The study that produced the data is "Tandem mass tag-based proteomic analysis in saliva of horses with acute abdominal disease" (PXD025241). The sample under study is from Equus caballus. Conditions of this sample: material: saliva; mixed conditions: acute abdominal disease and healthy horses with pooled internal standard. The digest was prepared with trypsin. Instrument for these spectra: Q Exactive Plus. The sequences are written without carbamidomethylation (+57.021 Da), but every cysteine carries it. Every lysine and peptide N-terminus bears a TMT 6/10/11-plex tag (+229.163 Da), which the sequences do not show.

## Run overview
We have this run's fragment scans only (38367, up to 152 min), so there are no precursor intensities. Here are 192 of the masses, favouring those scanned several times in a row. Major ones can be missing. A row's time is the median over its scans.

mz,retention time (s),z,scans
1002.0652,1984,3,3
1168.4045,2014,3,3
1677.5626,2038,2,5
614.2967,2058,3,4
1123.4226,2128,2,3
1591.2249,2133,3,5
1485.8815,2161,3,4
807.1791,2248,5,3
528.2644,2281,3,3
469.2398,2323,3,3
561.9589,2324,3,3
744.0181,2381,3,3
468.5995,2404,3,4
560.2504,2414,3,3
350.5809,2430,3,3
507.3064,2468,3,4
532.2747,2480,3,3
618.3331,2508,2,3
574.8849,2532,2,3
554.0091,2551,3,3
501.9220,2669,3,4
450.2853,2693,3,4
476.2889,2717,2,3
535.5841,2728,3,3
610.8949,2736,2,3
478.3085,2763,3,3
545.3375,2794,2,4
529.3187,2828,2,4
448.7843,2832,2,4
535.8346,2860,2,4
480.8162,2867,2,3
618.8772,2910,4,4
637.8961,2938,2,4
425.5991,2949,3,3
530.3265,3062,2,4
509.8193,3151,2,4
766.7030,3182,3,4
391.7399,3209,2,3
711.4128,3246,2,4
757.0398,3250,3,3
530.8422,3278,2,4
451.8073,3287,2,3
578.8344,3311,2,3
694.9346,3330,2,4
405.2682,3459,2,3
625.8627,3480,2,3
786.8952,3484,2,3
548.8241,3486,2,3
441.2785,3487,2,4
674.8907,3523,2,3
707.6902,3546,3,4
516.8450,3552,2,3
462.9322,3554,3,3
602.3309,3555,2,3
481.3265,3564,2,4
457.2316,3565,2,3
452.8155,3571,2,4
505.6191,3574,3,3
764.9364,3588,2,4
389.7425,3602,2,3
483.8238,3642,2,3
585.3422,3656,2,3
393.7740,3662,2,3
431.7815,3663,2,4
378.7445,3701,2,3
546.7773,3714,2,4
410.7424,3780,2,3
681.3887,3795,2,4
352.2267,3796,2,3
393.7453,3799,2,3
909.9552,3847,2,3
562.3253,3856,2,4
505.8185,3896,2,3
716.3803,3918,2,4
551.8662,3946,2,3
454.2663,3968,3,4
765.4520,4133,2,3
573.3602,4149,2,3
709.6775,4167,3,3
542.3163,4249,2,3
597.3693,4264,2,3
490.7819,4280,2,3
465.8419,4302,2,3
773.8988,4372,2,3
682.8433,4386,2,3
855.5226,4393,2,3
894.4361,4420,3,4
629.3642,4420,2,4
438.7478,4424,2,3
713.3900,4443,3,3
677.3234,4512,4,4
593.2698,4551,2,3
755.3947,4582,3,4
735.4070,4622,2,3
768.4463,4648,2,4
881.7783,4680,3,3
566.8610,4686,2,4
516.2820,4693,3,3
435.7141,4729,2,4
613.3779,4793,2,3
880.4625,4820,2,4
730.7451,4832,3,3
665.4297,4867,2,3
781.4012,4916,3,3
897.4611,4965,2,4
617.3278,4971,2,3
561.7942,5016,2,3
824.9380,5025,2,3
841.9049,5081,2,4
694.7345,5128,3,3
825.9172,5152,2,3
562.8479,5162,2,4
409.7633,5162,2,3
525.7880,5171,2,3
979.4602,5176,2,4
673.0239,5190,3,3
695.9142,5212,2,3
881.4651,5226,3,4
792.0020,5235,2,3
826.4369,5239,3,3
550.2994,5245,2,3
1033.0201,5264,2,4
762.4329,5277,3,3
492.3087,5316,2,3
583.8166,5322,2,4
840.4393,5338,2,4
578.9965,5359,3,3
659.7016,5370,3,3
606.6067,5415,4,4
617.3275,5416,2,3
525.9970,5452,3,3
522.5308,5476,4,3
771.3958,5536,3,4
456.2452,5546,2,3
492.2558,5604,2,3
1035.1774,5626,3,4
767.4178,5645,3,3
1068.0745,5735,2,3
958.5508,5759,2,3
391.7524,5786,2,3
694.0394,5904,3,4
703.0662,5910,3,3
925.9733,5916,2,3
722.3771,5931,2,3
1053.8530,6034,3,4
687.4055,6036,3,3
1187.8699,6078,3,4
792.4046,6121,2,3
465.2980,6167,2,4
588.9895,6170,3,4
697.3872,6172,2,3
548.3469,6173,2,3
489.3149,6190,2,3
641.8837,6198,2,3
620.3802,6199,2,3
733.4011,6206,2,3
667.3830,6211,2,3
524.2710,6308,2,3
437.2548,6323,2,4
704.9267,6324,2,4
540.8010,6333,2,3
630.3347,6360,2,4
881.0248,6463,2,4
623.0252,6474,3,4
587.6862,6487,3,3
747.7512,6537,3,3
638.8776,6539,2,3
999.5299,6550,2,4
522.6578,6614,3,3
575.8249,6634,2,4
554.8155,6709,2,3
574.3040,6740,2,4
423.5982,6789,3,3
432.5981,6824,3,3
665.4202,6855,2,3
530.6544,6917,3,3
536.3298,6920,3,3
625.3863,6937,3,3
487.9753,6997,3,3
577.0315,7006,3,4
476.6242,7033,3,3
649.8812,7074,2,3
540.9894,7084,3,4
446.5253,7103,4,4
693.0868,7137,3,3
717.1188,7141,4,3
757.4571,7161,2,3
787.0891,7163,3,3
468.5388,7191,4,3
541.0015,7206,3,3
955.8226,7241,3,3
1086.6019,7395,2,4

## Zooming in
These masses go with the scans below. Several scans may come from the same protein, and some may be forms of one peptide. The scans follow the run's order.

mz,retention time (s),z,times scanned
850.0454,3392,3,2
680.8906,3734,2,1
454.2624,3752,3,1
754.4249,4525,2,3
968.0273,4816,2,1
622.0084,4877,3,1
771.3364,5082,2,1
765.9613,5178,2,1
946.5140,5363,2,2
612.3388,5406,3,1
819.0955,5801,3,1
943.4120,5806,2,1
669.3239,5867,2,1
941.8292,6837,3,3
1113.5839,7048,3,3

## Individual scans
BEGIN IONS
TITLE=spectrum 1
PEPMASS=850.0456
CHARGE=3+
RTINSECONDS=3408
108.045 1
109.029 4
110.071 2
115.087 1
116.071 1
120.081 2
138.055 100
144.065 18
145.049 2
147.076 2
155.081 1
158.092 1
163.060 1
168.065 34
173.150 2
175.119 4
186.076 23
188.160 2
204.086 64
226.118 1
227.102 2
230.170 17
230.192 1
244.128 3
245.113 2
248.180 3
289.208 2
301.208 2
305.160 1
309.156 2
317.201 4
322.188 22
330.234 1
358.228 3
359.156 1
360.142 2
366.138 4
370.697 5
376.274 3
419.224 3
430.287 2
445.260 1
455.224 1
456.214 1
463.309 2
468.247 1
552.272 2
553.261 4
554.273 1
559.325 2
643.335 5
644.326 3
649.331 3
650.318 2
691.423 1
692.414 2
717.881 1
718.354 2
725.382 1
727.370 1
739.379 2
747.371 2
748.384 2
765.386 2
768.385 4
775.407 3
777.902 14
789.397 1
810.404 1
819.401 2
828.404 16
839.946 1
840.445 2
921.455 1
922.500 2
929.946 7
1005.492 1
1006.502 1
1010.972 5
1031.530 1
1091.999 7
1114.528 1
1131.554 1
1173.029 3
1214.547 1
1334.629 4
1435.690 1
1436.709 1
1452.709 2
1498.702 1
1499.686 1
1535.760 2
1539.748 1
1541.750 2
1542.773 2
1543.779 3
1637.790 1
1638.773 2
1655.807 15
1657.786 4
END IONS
Ion assignments:
* 175.119 = y1 +R
* 322.188 = y2 +F
* 765.386 = y6
* 358.228 = b1 +Q
* 445.260 = b2 +S
* 789.397 = b5 +NET
* 1131.554 = b8 +LND
* 158.092 = y1-NH3
* 305.160 = y2-NH3
* 747.371 = y6-H2O
* 1114.528 = b8-NH3
* 330.234 = a1
* 138.055 = HexNAc fragment oxonium
* 144.065 = HexNAc fragment oxonium
* 168.065 = HexNAc-2H2O oxonium
* 186.076 = HexNAc-H2O oxonium
* 204.086 = HexNAc oxonium
* 366.138 = HexHexNAc oxonium
* 828.404 = Y1^2
* 929.946 = Y2^2
* 1010.972 = Y3^2
* 1091.999 = Y4^2
* 1173.029 = Y5^2
* 1452.709 = Y0
* 1655.807 = Y1
* 120.081 = imm. F
* 230.170 = intact tag
Putative peptide: QSN[+1095.3966]ETLNDFR
Match probability: 90%

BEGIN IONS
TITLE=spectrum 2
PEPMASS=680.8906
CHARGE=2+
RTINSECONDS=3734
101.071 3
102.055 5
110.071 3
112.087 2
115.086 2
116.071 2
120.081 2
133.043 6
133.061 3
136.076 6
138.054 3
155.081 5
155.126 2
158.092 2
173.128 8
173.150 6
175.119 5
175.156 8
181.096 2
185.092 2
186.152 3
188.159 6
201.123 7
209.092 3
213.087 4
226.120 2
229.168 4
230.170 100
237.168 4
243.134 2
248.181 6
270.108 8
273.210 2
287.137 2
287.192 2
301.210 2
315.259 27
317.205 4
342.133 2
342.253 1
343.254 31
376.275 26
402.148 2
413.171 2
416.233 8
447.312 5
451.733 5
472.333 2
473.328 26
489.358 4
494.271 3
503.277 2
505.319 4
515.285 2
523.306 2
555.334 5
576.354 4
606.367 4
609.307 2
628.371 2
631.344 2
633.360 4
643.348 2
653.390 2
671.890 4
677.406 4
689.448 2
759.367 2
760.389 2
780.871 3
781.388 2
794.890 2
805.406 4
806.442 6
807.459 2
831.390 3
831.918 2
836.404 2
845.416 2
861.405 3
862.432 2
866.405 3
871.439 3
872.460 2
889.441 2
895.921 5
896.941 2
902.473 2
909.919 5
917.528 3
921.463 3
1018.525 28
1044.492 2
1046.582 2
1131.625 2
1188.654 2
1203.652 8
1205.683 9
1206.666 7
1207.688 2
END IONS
Ion assignments:
* 376.275 = y1 +K
* 505.319 = y2 +E
* 606.367 = y3 +T
* 677.406 = y4 +A
* 806.442 = y5 +E
* 921.463 = y6 +D
* 1018.525 = y7 +P
* 343.254 = b1 +I
* 555.334 = b3 +PD
* 315.259 = a1
* 671.890 = parent-H2O^2
* 102.055 = imm. E
* 230.170 = intact tag
Putative peptide: IPDEATEK
Match probability: 99%

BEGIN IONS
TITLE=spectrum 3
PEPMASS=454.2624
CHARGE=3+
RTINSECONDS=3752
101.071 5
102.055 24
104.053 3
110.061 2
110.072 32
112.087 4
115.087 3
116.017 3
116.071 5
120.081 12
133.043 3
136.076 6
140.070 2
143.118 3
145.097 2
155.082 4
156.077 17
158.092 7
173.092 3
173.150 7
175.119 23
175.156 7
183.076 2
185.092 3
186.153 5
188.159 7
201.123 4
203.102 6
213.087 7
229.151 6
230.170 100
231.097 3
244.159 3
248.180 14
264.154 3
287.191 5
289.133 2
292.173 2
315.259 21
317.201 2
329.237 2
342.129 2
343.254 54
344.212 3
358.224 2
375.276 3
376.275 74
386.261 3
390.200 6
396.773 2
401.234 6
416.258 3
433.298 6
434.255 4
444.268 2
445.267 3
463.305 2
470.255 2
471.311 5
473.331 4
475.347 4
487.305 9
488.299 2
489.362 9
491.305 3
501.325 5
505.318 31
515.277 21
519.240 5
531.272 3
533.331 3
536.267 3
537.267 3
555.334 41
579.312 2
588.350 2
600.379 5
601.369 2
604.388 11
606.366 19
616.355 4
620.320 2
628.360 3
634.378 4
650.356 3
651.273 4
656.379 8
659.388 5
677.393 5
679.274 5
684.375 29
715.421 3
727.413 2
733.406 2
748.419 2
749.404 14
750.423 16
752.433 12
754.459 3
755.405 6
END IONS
Same neutral mass as scan 2, in a different charge state and at about the same time. Recurring here: scan 2's b1, b3, y1, y2 and y3.
Ion assignments:
* 376.275 = y1 +K
* 505.318 = y2 +E
* 606.366 = y3 +T
* 343.254 = b1 +I
* 555.334 = b3 +PD
* 684.375 = b4 +E
* 487.305 = y2-H2O
* 244.159 = y2-H2O^2
* 588.350 = y3-H2O
* 659.388 = y4-H2O
* 315.259 = a1
* 656.379 = a4
* 342.129 = int PDE
* 102.055 = imm. E
* 230.170 = intact tag
Putative peptide: IPDEATEK
Match probability: 99%

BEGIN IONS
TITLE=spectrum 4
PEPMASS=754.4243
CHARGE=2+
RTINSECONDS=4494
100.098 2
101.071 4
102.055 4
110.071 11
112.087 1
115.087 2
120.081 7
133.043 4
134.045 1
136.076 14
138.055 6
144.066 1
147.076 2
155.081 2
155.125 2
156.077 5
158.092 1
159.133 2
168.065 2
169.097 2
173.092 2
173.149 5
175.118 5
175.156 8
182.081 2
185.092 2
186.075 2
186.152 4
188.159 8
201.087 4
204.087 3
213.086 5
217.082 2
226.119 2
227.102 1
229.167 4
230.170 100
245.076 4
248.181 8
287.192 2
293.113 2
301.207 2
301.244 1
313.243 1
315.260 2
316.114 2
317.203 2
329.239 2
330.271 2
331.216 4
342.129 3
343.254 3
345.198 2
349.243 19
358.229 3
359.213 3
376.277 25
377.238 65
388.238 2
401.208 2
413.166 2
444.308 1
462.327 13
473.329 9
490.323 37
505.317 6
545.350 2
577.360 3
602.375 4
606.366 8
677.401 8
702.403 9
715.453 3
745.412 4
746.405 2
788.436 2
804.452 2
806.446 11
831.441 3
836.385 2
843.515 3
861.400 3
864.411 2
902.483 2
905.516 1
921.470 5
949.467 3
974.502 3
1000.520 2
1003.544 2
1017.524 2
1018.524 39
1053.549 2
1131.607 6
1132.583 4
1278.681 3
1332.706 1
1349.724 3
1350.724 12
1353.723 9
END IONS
Compared with scan 2, this peptide measures about 147.07 Da heavier. Recurring here: that scan's y1, y2, y3, y4, y5, y6 and y7. Moved by the same mass: that scan's b1 to 490.323 (b2 here), b3 to 702.403 (b4 here).
Ion assignments:
* 376.277 = y1 +K
* 505.317 = y2 +E
* 606.366 = y3 +T
* 677.401 = y4 +A
* 806.446 = y5 +E
* 921.470 = y6 +D
* 1018.524 = y7 +P
* 1131.607 = y8 +I
* 377.238 = b1 +F
* 490.323 = b2 +I
* 702.403 = b4 +PD
* 831.441 = b5 +E
* 902.483 = b6 +A
* 1132.583 = b8 +TE
* 788.436 = y5-H2O
* 1000.520 = y7-H2O
* 349.243 = a1
* 462.327 = a2
* 745.412 = parent-H2O^2
* 155.081 = int AT-H2O
* 173.092 = int AT
* 185.092 = int PD-CO
* 201.087 = int EA
* 213.086 = int PD
* 217.082 = int DE-CO
* 245.076 = int DE
* 316.114 = int DEA
* 342.129 = int PDE
* 413.166 = int PDEA
* 102.055 = imm. E
* 120.081 = imm. F
* 230.170 = intact tag
Putative peptide: FIPDEATEK
Match probability: 99%

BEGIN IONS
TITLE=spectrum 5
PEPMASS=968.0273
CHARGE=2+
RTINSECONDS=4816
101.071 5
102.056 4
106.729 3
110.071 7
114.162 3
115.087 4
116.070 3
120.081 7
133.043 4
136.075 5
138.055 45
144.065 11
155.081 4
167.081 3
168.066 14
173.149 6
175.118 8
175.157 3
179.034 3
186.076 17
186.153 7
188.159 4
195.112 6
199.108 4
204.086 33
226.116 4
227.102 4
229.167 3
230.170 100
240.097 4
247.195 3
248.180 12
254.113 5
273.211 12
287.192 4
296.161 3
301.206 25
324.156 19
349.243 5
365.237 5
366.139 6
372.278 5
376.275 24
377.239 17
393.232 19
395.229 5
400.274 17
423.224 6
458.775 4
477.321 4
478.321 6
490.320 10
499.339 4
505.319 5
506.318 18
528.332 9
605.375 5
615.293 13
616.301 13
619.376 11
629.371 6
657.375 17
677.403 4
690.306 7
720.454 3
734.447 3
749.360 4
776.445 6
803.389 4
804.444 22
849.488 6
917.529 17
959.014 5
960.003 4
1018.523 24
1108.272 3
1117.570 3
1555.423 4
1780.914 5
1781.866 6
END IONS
Relative to scan 4, this peptide measures about 427.21 Da heavier. Recurring here: scan 4's y1, y2, y4 and y7. Moved by the same mass: scan 4's b1 to 804.444 (b5 here), b2 to 917.529 (b6 here).
Ion assignments:
* 376.275 = y1 +K
* 505.319 = y2 +E
* 677.403 = y4 +AT
* 1018.523 = y7 +PDE
* 301.206 = b1 +A
* 400.274 = b2 +V
* 528.332 = b3 +Q
* 657.375 = b4 +E
* 804.444 = b5 +F
* 917.529 = b6 +I
* 273.211 = a1
* 372.278 = a2
* 776.445 = a5
* 959.014 = parent-H2O^2
* 101.071 = imm. Q
* 102.056 = imm. E
* 120.081 = imm. F
* 230.170 = intact tag
Putative peptide: AVQEFIPDEATEK
Match probability: 99%

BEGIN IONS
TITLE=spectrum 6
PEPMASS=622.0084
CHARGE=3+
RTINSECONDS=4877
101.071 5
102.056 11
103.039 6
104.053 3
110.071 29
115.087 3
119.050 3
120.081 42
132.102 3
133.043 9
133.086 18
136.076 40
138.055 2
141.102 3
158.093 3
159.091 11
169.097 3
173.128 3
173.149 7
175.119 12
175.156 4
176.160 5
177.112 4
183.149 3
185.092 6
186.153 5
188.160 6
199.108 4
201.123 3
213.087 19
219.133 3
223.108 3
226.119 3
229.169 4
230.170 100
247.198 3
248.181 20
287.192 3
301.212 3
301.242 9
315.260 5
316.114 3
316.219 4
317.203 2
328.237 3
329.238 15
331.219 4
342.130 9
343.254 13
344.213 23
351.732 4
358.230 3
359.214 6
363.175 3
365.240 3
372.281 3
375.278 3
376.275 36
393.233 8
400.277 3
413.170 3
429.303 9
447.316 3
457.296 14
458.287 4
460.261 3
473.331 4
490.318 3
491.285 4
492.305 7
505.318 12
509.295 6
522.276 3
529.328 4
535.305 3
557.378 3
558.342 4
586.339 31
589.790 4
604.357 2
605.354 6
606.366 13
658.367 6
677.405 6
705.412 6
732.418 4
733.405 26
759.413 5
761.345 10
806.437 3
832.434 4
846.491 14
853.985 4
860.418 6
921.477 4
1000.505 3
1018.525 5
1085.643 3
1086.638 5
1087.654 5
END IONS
Compared with scan 5, the neutral mass is about 71.04 Da lighter. The peaks in common include scan 5's y1, y2, y4 and y7. Shifted by that mass: that scan's b2 to 329.238 (b1 here), b3 to 457.296 (b2 here), b4 to 586.339 (b3 here), b5 to 733.405 (b4 here), b6 to 846.491 (b5 here).
Ion assignments:
* 376.275 = y1 +K
* 505.318 = y2 +E
* 606.366 = y3 +T
* 677.405 = y4 +A
* 921.477 = y6 +DE
* 1018.525 = y7 +P
* 329.238 = b1 +V
* 457.296 = b2 +Q
* 586.339 = b3 +E
* 733.405 = b4 +F
* 846.491 = b5 +I
* 1000.505 = y7-H2O
* 301.242 = a1
* 429.303 = a2
* 558.342 = a3
* 705.412 = a4
* 316.114 = int DEA
* 342.130 = int PDE
* 101.071 = imm. Q
* 102.056 = imm. E
* 120.081 = imm. F
* 230.170 = intact tag
Putative peptide: VQEFIPDEATEK
Match probability: 99%

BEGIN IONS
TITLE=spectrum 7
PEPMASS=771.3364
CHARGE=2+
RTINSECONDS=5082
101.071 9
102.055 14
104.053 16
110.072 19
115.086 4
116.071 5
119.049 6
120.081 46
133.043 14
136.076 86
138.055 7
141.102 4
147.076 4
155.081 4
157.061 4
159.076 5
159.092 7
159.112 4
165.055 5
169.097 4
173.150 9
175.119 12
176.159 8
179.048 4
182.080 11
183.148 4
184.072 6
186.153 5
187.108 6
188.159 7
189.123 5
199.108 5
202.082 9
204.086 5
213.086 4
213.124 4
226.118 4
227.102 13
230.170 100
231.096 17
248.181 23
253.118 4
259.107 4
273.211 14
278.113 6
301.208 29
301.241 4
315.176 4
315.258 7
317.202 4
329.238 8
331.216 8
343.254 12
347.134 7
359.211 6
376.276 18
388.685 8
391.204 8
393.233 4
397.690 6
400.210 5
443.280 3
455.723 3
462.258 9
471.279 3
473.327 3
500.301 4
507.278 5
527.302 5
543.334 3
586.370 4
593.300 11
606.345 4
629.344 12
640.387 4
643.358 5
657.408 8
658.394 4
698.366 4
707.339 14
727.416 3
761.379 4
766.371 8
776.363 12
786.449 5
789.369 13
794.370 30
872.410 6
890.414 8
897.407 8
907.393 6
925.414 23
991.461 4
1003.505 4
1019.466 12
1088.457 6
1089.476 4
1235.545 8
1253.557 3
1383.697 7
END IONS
Ion assignments:
* 182.080 = y1 +Y
* 253.118 = y2 +A
* 331.216 = b1 +T
* 462.258 = b2 +M
* 593.300 = b3 +M
* 707.339 = b4 +N
* 794.370 = b5 +S
* 925.414 = b6 +M
* 776.363 = b5-H2O
* 907.393 = b6-H2O
* 104.053 = imm. M
* 136.076 = imm. Y
* 230.170 = intact tag
Putative peptide: TMMNSMYNSAY
Match probability: 99%

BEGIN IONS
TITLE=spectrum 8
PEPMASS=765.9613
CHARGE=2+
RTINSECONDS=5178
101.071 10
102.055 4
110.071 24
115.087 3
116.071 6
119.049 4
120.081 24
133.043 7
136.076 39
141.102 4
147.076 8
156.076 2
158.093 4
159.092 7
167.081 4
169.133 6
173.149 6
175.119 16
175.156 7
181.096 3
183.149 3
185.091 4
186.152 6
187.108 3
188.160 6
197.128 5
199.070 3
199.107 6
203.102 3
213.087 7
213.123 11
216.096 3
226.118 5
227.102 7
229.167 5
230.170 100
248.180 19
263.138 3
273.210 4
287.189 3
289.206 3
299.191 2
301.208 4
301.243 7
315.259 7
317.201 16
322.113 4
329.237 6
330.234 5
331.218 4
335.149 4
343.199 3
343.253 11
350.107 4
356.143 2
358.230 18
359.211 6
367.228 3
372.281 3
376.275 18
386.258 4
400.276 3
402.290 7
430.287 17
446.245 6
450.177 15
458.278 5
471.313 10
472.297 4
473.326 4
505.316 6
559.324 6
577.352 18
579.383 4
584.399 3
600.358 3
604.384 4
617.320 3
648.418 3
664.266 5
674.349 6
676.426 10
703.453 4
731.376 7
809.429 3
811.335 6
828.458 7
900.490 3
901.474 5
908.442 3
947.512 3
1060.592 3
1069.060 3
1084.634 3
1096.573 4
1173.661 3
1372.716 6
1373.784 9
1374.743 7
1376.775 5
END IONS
Ion assignments:
* 376.275 = y1 +K
* 505.316 = y2 +E
* 604.384 = y3 +V
* 703.453 = y4 +V
* 947.512 = y6 +ED
* 1060.592 = y7 +L
* 358.230 = b1 +Q
* 471.313 = b2 +L
* 584.399 = b3 +L
* 828.458 = b5 +ED
* 330.234 = a1
* 101.071 = imm. Q
* 102.055 = imm. E
* 230.170 = intact tag
Putative peptide: QLLEDVVEK
Match probability: 85%

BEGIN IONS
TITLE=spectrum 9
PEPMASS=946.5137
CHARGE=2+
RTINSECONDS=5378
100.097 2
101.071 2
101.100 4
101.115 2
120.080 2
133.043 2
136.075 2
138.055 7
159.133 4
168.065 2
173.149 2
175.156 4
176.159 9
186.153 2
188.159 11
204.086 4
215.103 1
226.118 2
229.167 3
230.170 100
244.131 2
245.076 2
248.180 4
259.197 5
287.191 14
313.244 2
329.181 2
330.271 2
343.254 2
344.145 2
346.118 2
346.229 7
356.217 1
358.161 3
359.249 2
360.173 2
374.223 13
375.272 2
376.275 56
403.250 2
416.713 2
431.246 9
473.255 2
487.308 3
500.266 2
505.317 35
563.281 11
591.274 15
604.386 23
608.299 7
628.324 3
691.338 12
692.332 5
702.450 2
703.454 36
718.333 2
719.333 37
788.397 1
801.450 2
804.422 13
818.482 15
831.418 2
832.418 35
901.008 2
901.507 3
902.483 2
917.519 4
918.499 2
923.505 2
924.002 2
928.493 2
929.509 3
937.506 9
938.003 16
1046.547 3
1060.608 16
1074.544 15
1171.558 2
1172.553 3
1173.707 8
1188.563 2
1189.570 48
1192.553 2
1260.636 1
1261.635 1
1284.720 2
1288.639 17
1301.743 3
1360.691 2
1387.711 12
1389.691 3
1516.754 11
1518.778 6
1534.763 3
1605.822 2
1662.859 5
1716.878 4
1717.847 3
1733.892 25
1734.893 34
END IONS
Against scan 8, the neutral mass is about 361.10 Da heavier. The peaks in common include scan 8's y1, y2, y3, y4 and y7. Shifted by that mass: that scan's b1 to 719.333 (b5 here), b2 to 832.418 (b6 here), b5 to 1189.570 (b9 here).
Ion assignments:
* 376.275 = y1 +K
* 505.317 = y2 +E
* 604.386 = y3 +V
* 703.454 = y4 +V
* 818.482 = y5 +D
* 1060.608 = y7 +LE
* 1301.743 = y9 +QL
* 1605.822 = y12 +SGC
* 287.191 = b1 +G
* 374.223 = b2 +S
* 431.246 = b3 +G
* 591.274 = b4 +C
* 719.333 = b5 +Q
* 832.418 = b6 +L
* 1074.544 = b8 +LE
* 1189.570 = b9 +D
* 1288.639 = b10 +V
* 1387.711 = b11 +V
* 1516.754 = b12 +E
* 359.249 = y1-NH3
* 487.308 = y2-H2O
* 801.450 = y5-NH3
* 929.509 = y6-H2O
* 1284.720 = y9-NH3
* 356.217 = b2-H2O
* 1171.558 = b9-H2O
* 1172.553 = b9-NH3
* 259.197 = a1
* 346.229 = a2
* 403.250 = a3
* 563.281 = a4
* 691.338 = a5
* 804.422 = a6
* 1046.547 = a8
* 1260.636 = a10
* 937.506 = parent-H2O^2
* 938.003 = parent-NH3^2
* 215.103 = int DV
* 245.076 = int ED
* 344.145 = int EDV
* 346.118 = int GCQ
* 358.161 = int LED
* 101.071 = imm. Q
* 133.043 = imm. C(cam)
* 230.170 = intact tag
* 1261.635 = a10 iso1
Putative peptide: GSGCQLLEDVVEK
Match probability: 99%

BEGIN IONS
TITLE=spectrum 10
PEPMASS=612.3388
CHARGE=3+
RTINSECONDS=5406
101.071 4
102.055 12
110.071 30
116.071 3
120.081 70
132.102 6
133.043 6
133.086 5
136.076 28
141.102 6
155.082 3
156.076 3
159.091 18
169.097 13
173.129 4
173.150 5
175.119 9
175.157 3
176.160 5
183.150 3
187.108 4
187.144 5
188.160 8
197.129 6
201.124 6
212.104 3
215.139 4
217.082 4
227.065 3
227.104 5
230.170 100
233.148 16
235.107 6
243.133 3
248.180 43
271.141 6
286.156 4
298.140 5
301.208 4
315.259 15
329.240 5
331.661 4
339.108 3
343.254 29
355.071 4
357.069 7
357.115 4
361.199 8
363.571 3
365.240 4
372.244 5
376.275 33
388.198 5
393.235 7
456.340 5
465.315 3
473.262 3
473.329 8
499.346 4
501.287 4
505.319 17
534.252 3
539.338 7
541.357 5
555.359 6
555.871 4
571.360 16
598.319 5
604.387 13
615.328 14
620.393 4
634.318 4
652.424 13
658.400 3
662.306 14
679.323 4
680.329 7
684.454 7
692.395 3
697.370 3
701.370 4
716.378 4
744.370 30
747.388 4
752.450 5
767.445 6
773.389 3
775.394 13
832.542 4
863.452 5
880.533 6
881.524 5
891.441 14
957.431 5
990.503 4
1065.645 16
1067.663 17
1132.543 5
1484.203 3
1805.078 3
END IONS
Relative to scan 9, the neutral mass is about 57.02 Da lighter. Shared peaks include scan 9's y1, y2 and y3. Shifted by that mass: that scan's b4 to 534.252 (b3 here), b5 to 662.306 (b4 here), b6 to 775.394 (b5 here), b9 to 1132.543 (b8 here).
Ion assignments:
* 376.275 = y1 +K
* 505.319 = y2 +E
* 604.387 = y3 +V
* 534.252 = b3 +SGC
* 662.306 = b4 +Q
* 775.394 = b5 +L
* 1132.543 = b8 +LED
* 634.318 = a4
* 101.071 = imm. Q
* 102.055 = imm. E
* 133.043 = imm. C(cam)
* 230.170 = intact tag
Putative peptide: SGCQLLEDVVEK
Match probability: 90%

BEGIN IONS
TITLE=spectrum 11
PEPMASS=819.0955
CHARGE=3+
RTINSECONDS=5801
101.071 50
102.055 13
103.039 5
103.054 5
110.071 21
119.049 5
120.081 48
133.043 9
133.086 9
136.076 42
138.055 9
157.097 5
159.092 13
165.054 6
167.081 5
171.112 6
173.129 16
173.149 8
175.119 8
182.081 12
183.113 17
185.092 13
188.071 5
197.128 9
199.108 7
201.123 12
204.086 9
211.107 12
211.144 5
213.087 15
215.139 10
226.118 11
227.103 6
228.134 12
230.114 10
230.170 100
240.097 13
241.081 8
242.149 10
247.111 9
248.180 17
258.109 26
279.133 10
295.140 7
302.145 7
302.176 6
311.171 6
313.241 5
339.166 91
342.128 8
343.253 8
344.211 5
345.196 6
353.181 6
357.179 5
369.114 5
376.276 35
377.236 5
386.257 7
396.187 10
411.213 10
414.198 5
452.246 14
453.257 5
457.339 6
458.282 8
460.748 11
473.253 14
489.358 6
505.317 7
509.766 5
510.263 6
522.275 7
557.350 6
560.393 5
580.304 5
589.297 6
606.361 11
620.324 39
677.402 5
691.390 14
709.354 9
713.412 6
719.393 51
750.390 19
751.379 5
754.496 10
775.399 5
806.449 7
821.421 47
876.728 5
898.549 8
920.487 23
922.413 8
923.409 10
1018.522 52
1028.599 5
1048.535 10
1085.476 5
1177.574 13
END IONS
Relative to scan 5, this peptide measures about 520.22 Da heavier. Shared peaks include scan 5's y1, y2, y4 and y7. Shifted by that mass: scan 5's b1 to 821.421 (b5 here), b2 to 920.487 (b6 here), b3 to 1048.535 (b7 here), b4 to 1177.574 (b8 here).
Ion assignments:
* 376.276 = y1 +K
* 505.317 = y2 +E
* 606.361 = y3 +T
* 677.402 = y4 +A
* 806.449 = y5 +E
* 1018.522 = y7 +PD
* 509.766 = y7^2
* 522.275 = b2 +EY
* 750.390 = b4 +VE
* 821.421 = b5 +A
* 920.487 = b6 +V
* 1048.535 = b7 +Q
* 1177.574 = b8 +E
* 342.128 = int PDE
* 101.071 = imm. Q
* 102.055 = imm. E
* 120.081 = imm. F
* 136.076 = imm. Y
* 230.170 = intact tag
* 510.263 = y7^2 iso1
Putative peptide: EYVEAVQEFIPDEATEK
Match probability: 99%

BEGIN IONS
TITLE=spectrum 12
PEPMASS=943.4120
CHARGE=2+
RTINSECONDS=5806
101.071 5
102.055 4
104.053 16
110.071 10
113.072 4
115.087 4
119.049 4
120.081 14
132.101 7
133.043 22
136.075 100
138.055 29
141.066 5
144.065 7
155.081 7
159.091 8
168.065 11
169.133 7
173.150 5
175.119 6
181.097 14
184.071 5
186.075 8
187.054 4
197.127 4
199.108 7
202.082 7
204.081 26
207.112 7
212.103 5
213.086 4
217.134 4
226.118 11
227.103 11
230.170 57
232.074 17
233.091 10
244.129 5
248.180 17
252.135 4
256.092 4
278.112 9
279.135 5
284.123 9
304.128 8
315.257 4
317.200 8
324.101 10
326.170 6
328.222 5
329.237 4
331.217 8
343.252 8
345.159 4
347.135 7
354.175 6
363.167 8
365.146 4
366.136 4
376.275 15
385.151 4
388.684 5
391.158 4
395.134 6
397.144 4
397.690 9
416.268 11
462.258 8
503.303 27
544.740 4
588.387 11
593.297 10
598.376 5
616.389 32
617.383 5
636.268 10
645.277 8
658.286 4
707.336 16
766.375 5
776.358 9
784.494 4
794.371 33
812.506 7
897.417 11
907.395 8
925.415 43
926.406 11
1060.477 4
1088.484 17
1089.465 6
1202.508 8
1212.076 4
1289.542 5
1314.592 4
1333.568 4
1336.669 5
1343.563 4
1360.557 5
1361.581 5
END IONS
Compared with scan 7, the neutral mass is about 344.15 Da heavier. The peaks in common include that scan's b1, b2, b3, b4, b5 and b6.
Ion assignments:
* 132.101 = y1 +L
* 363.167 = y3 +CA
* 331.217 = b1 +T
* 462.258 = b2 +M
* 593.297 = b3 +M
* 707.336 = b4 +N
* 794.371 = b5 +S
* 925.415 = b6 +M
* 1088.484 = b7 +Y
* 1202.508 = b8 +N
* 1289.542 = b9 +S
* 345.159 = y3-H2O
* 776.358 = b5-H2O
* 907.395 = b6-H2O
* 1343.563 = b10-NH3
* 766.375 = a5
* 897.417 = a6
* 1060.477 = a7
* 347.135 = int YNS-H2O
* 365.146 = int YNS
* 395.134 = int AYC
* 104.053 = imm. M
* 133.043 = imm. C(cam)
* 136.075 = imm. Y
* 230.170 = intact tag
Putative peptide: TMMNSMYNSAYCAL
Match probability: 99%

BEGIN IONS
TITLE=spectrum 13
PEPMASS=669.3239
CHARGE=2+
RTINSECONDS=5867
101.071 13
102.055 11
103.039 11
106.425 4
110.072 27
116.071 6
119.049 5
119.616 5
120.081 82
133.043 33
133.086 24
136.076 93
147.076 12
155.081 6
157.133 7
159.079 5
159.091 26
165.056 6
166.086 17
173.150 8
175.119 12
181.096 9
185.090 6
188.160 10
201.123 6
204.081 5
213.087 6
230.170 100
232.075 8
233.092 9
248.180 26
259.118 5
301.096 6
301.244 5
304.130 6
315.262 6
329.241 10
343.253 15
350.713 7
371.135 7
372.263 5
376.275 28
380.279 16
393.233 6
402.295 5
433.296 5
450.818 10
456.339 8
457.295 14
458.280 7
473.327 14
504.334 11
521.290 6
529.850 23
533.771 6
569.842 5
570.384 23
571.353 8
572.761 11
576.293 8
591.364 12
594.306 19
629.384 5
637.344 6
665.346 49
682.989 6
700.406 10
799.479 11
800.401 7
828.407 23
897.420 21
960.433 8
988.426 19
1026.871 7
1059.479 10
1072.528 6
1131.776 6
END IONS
Ion assignments:
* 166.086 = y1 +F
* 393.233 = b1 +Y
* 594.306 = b3 +NS
* 665.346 = b4 +A
* 828.407 = b5 +Y
* 1059.479 = b7 +CA
* 576.293 = b3-H2O
* 120.081 = imm. F
* 133.043 = imm. C(cam)
* 136.076 = imm. Y
* 230.170 = intact tag
Putative peptide: YNSAYCALF
Match probability: 90%

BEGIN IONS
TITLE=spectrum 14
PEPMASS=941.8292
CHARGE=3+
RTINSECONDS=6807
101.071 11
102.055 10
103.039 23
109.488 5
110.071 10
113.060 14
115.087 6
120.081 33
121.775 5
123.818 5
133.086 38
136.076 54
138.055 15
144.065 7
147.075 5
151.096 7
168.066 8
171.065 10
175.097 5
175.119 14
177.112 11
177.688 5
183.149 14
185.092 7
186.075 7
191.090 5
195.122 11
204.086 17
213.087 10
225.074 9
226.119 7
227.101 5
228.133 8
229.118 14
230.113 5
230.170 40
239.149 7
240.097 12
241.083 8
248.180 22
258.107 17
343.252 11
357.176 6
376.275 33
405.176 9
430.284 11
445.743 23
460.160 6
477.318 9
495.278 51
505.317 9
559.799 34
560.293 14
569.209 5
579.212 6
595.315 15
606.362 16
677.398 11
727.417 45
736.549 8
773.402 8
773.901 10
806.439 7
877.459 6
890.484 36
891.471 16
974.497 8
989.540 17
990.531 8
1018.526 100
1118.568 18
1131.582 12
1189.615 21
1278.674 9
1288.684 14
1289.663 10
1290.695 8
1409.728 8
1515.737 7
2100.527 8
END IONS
Compared with scan 11, the neutral mass is about 368.20 Da heavier. Recurring here: scan 11's y1, y2, y3, y4, y5 and y7. Shifted by that mass: that scan's b2 to 890.484 (b6 here), b4 to 1118.568 (b8 here), b5 to 1189.615 (b9 here), b6 to 1288.684 (b10 here).
Ion assignments:
* 376.275 = y1 +K
* 505.317 = y2 +E
* 606.362 = y3 +T
* 677.398 = y4 +A
* 806.439 = y5 +E
* 1018.526 = y7 +PD
* 1131.582 = y8 +I
* 1278.674 = y9 +F
* 343.252 = b1 +L
* 430.284 = b2 +S
* 727.417 = b5 +PAE
* 890.484 = b6 +Y
* 989.540 = b7 +V
* 1118.568 = b8 +E
* 1189.615 = b9 +A
* 1288.684 = b10 +V
* 357.176 = int VQE
* 405.176 = int QEF
* 101.071 = imm. Q
* 102.055 = imm. E
* 120.081 = imm. F
* 136.076 = imm. Y
* 230.170 = intact tag
Putative peptide: LSPAEYVEAVQEFIPDEATEK
Match probability: 99%

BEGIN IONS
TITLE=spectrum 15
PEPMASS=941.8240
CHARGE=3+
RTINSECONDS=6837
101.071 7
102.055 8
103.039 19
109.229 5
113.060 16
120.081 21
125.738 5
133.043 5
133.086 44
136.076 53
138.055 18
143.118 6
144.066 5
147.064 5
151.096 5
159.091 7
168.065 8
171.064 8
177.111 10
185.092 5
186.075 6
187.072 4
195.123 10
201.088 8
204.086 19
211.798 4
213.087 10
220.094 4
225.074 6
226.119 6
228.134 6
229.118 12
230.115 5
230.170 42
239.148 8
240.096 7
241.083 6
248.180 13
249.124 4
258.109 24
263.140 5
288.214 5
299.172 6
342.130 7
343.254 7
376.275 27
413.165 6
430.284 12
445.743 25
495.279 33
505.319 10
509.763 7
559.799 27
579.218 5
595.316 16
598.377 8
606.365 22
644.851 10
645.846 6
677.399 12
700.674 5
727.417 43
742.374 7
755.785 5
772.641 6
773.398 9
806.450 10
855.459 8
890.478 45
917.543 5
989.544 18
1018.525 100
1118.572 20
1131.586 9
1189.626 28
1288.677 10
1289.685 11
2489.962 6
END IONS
The same precursor as scan 14. Recurring here: that scan's b9, b10, y1, y2, y3, y4, y5 and y7.
Ion assignments:
* 376.275 = y1 +K
* 505.319 = y2 +E
* 606.365 = y3 +T
* 677.399 = y4 +A
* 806.450 = y5 +E
* 1018.525 = y7 +PD
* 509.763 = y7^2
* 343.254 = b1 +L
* 430.284 = b2 +S
* 598.377 = b4 +PA
* 727.417 = b5 +E
* 890.478 = b6 +Y
* 989.544 = b7 +V
* 1118.572 = b8 +E
* 1189.626 = b9 +A
* 1288.677 = b10 +V
* 185.092 = int SP
* 201.088 = int AE
* 213.087 = int PD
* 228.134 = int VQ
* 229.118 = int VE
* 230.115 = int QE-CO
* 240.096 = int QE-H2O
* 258.109 = int QE
* 263.140 = int YV
* 299.172 = int AVQ
* 342.130 = int PDE
* 413.165 = int PDEA
* 101.071 = imm. Q
* 102.055 = imm. E
* 120.081 = imm. F
* 136.076 = imm. Y
* 230.170 = intact tag
* 1289.685 = b10 iso1
Putative peptide: LSPAEYVEAVQEFIPDEATEK
Match probability: 90%

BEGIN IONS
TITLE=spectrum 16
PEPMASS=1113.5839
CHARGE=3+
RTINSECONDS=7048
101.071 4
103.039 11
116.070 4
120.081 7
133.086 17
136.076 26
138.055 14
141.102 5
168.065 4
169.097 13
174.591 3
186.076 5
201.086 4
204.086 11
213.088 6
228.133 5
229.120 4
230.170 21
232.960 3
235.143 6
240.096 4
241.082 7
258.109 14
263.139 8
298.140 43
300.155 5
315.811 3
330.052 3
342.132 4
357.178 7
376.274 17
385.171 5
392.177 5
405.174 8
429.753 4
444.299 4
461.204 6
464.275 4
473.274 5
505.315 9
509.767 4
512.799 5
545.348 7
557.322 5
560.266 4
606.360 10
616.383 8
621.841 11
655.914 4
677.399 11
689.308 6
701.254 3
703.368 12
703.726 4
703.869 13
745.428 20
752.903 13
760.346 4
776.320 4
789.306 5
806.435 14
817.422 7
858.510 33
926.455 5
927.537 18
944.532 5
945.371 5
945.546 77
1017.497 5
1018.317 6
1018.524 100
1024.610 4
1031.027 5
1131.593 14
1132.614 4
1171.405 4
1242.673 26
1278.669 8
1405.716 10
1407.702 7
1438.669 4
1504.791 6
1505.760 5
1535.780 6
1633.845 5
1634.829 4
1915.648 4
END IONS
Compared with scan 14, this peptide measures about 515.26 Da heavier. Shared peaks include that scan's y1, y2, y3, y4, y5, y7, y8 and y9. Moved by the same mass: that scan's b1 to 858.510 (b6 here), b2 to 945.546 (b7 here), b5 to 1242.673 (b10 here), b7 to 1504.791 (b12 here), b8 to 1633.845 (b13 here).
Ion assignments:
* 376.274 = y1 +K
* 505.315 = y2 +E
* 606.360 = y3 +T
* 677.399 = y4 +A
* 806.435 = y5 +E
* 1018.524 = y7 +PD
* 509.767 = y7^2
* 1131.593 = y8 +I
* 1278.669 = y9 +F
* 1407.702 = y10 +E
* 1535.780 = y11 +Q
* 1634.829 = y12 +V
* 444.299 = b2 +TI
* 545.348 = b3 +T
* 616.383 = b4 +A
* 745.428 = b5 +E
* 858.510 = b6 +L
* 945.546 = b7 +S
* 1242.673 = b10 +PAE
* 1405.716 = b11 +Y
* 1504.791 = b12 +V
* 1633.845 = b13 +E
* 927.537 = b7-H2O
* 141.102 = int PA-CO
* 169.097 = int PA
* 201.086 = int AE
* 213.088 = int PD
* 228.133 = int VQ
* 235.143 = int YV-CO
* 240.096 = int QE-H2O
* 258.109 = int QE
* 263.139 = int YV
* 298.140 = int PAE
* 300.155 = int VEA
* 385.171 = int SPAE
* 392.177 = int EYV
* 405.174 = int QEF
* 461.204 = int PAEY
* 560.266 = int PAEYV
* 689.308 = int PAEYVE
* 101.071 = imm. Q
* 120.081 = imm. F
* 136.076 = imm. Y
* 230.170 = intact tag
Putative peptide: TITAELSPAEYVEAVQEFIPDEATEK
Match probability: 99%

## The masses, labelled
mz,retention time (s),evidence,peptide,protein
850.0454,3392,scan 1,QSN[+1095.3966]ETLNDFR,Secretoglobin family 2A member 2 (F6RVI6)
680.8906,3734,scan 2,IPDEATEK,Secretoglobin family 2A member 2 (F6RVI6)
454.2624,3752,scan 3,IPDEATEK,Secretoglobin family 2A member 2 (F6RVI6)
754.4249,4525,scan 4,FIPDEATEK,Secretoglobin family 2A member 2 (F6RVI6)
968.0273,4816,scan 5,AVQEFIPDEATEK,Secretoglobin family 2A member 2 (F6RVI6)
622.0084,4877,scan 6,VQEFIPDEATEK,Secretoglobin family 2A member 2 (F6RVI6)
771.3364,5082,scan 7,TMMNSMYNSAY,Secretoglobin family 2A member 2 (F6RVI6)
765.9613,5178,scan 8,QLLEDVVEK,Secretoglobin family 2A member 2 (F6RVI6)
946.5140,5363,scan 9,GSGCQLLEDVVEK,Secretoglobin family 2A member 2 (F6RVI6)
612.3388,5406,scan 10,SGCQLLEDVVEK,Secretoglobin family 2A member 2 (F6RVI6)
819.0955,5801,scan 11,EYVEAVQEFIPDEATEK,Secretoglobin family 2A member 2 (F6RVI6)
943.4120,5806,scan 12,TMMNSMYNSAYCAL,Secretoglobin family 2A member 2 (F6RVI6)
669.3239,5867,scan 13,YNSAYCALF,Secretoglobin family 2A member 2 (F6RVI6)
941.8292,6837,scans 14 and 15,LSPAEYVEAVQEFIPDEATEK,Secretoglobin family 2A member 2 (F6RVI6)
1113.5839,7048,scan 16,TITAELSPAEYVEAVQEFIPDEATEK,Secretoglobin family 2A member 2 (F6RVI6)

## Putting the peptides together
- Scans 1, 2, 3, 4, 5, 6, 7, 8, 9, 10, 11, 12, 13, 14, 15 and 16: 14 peptides of Secretoglobin family 2A member 2 (F6RVI6). These scans cover residues 59-97 and 109-133 of its 133 residues.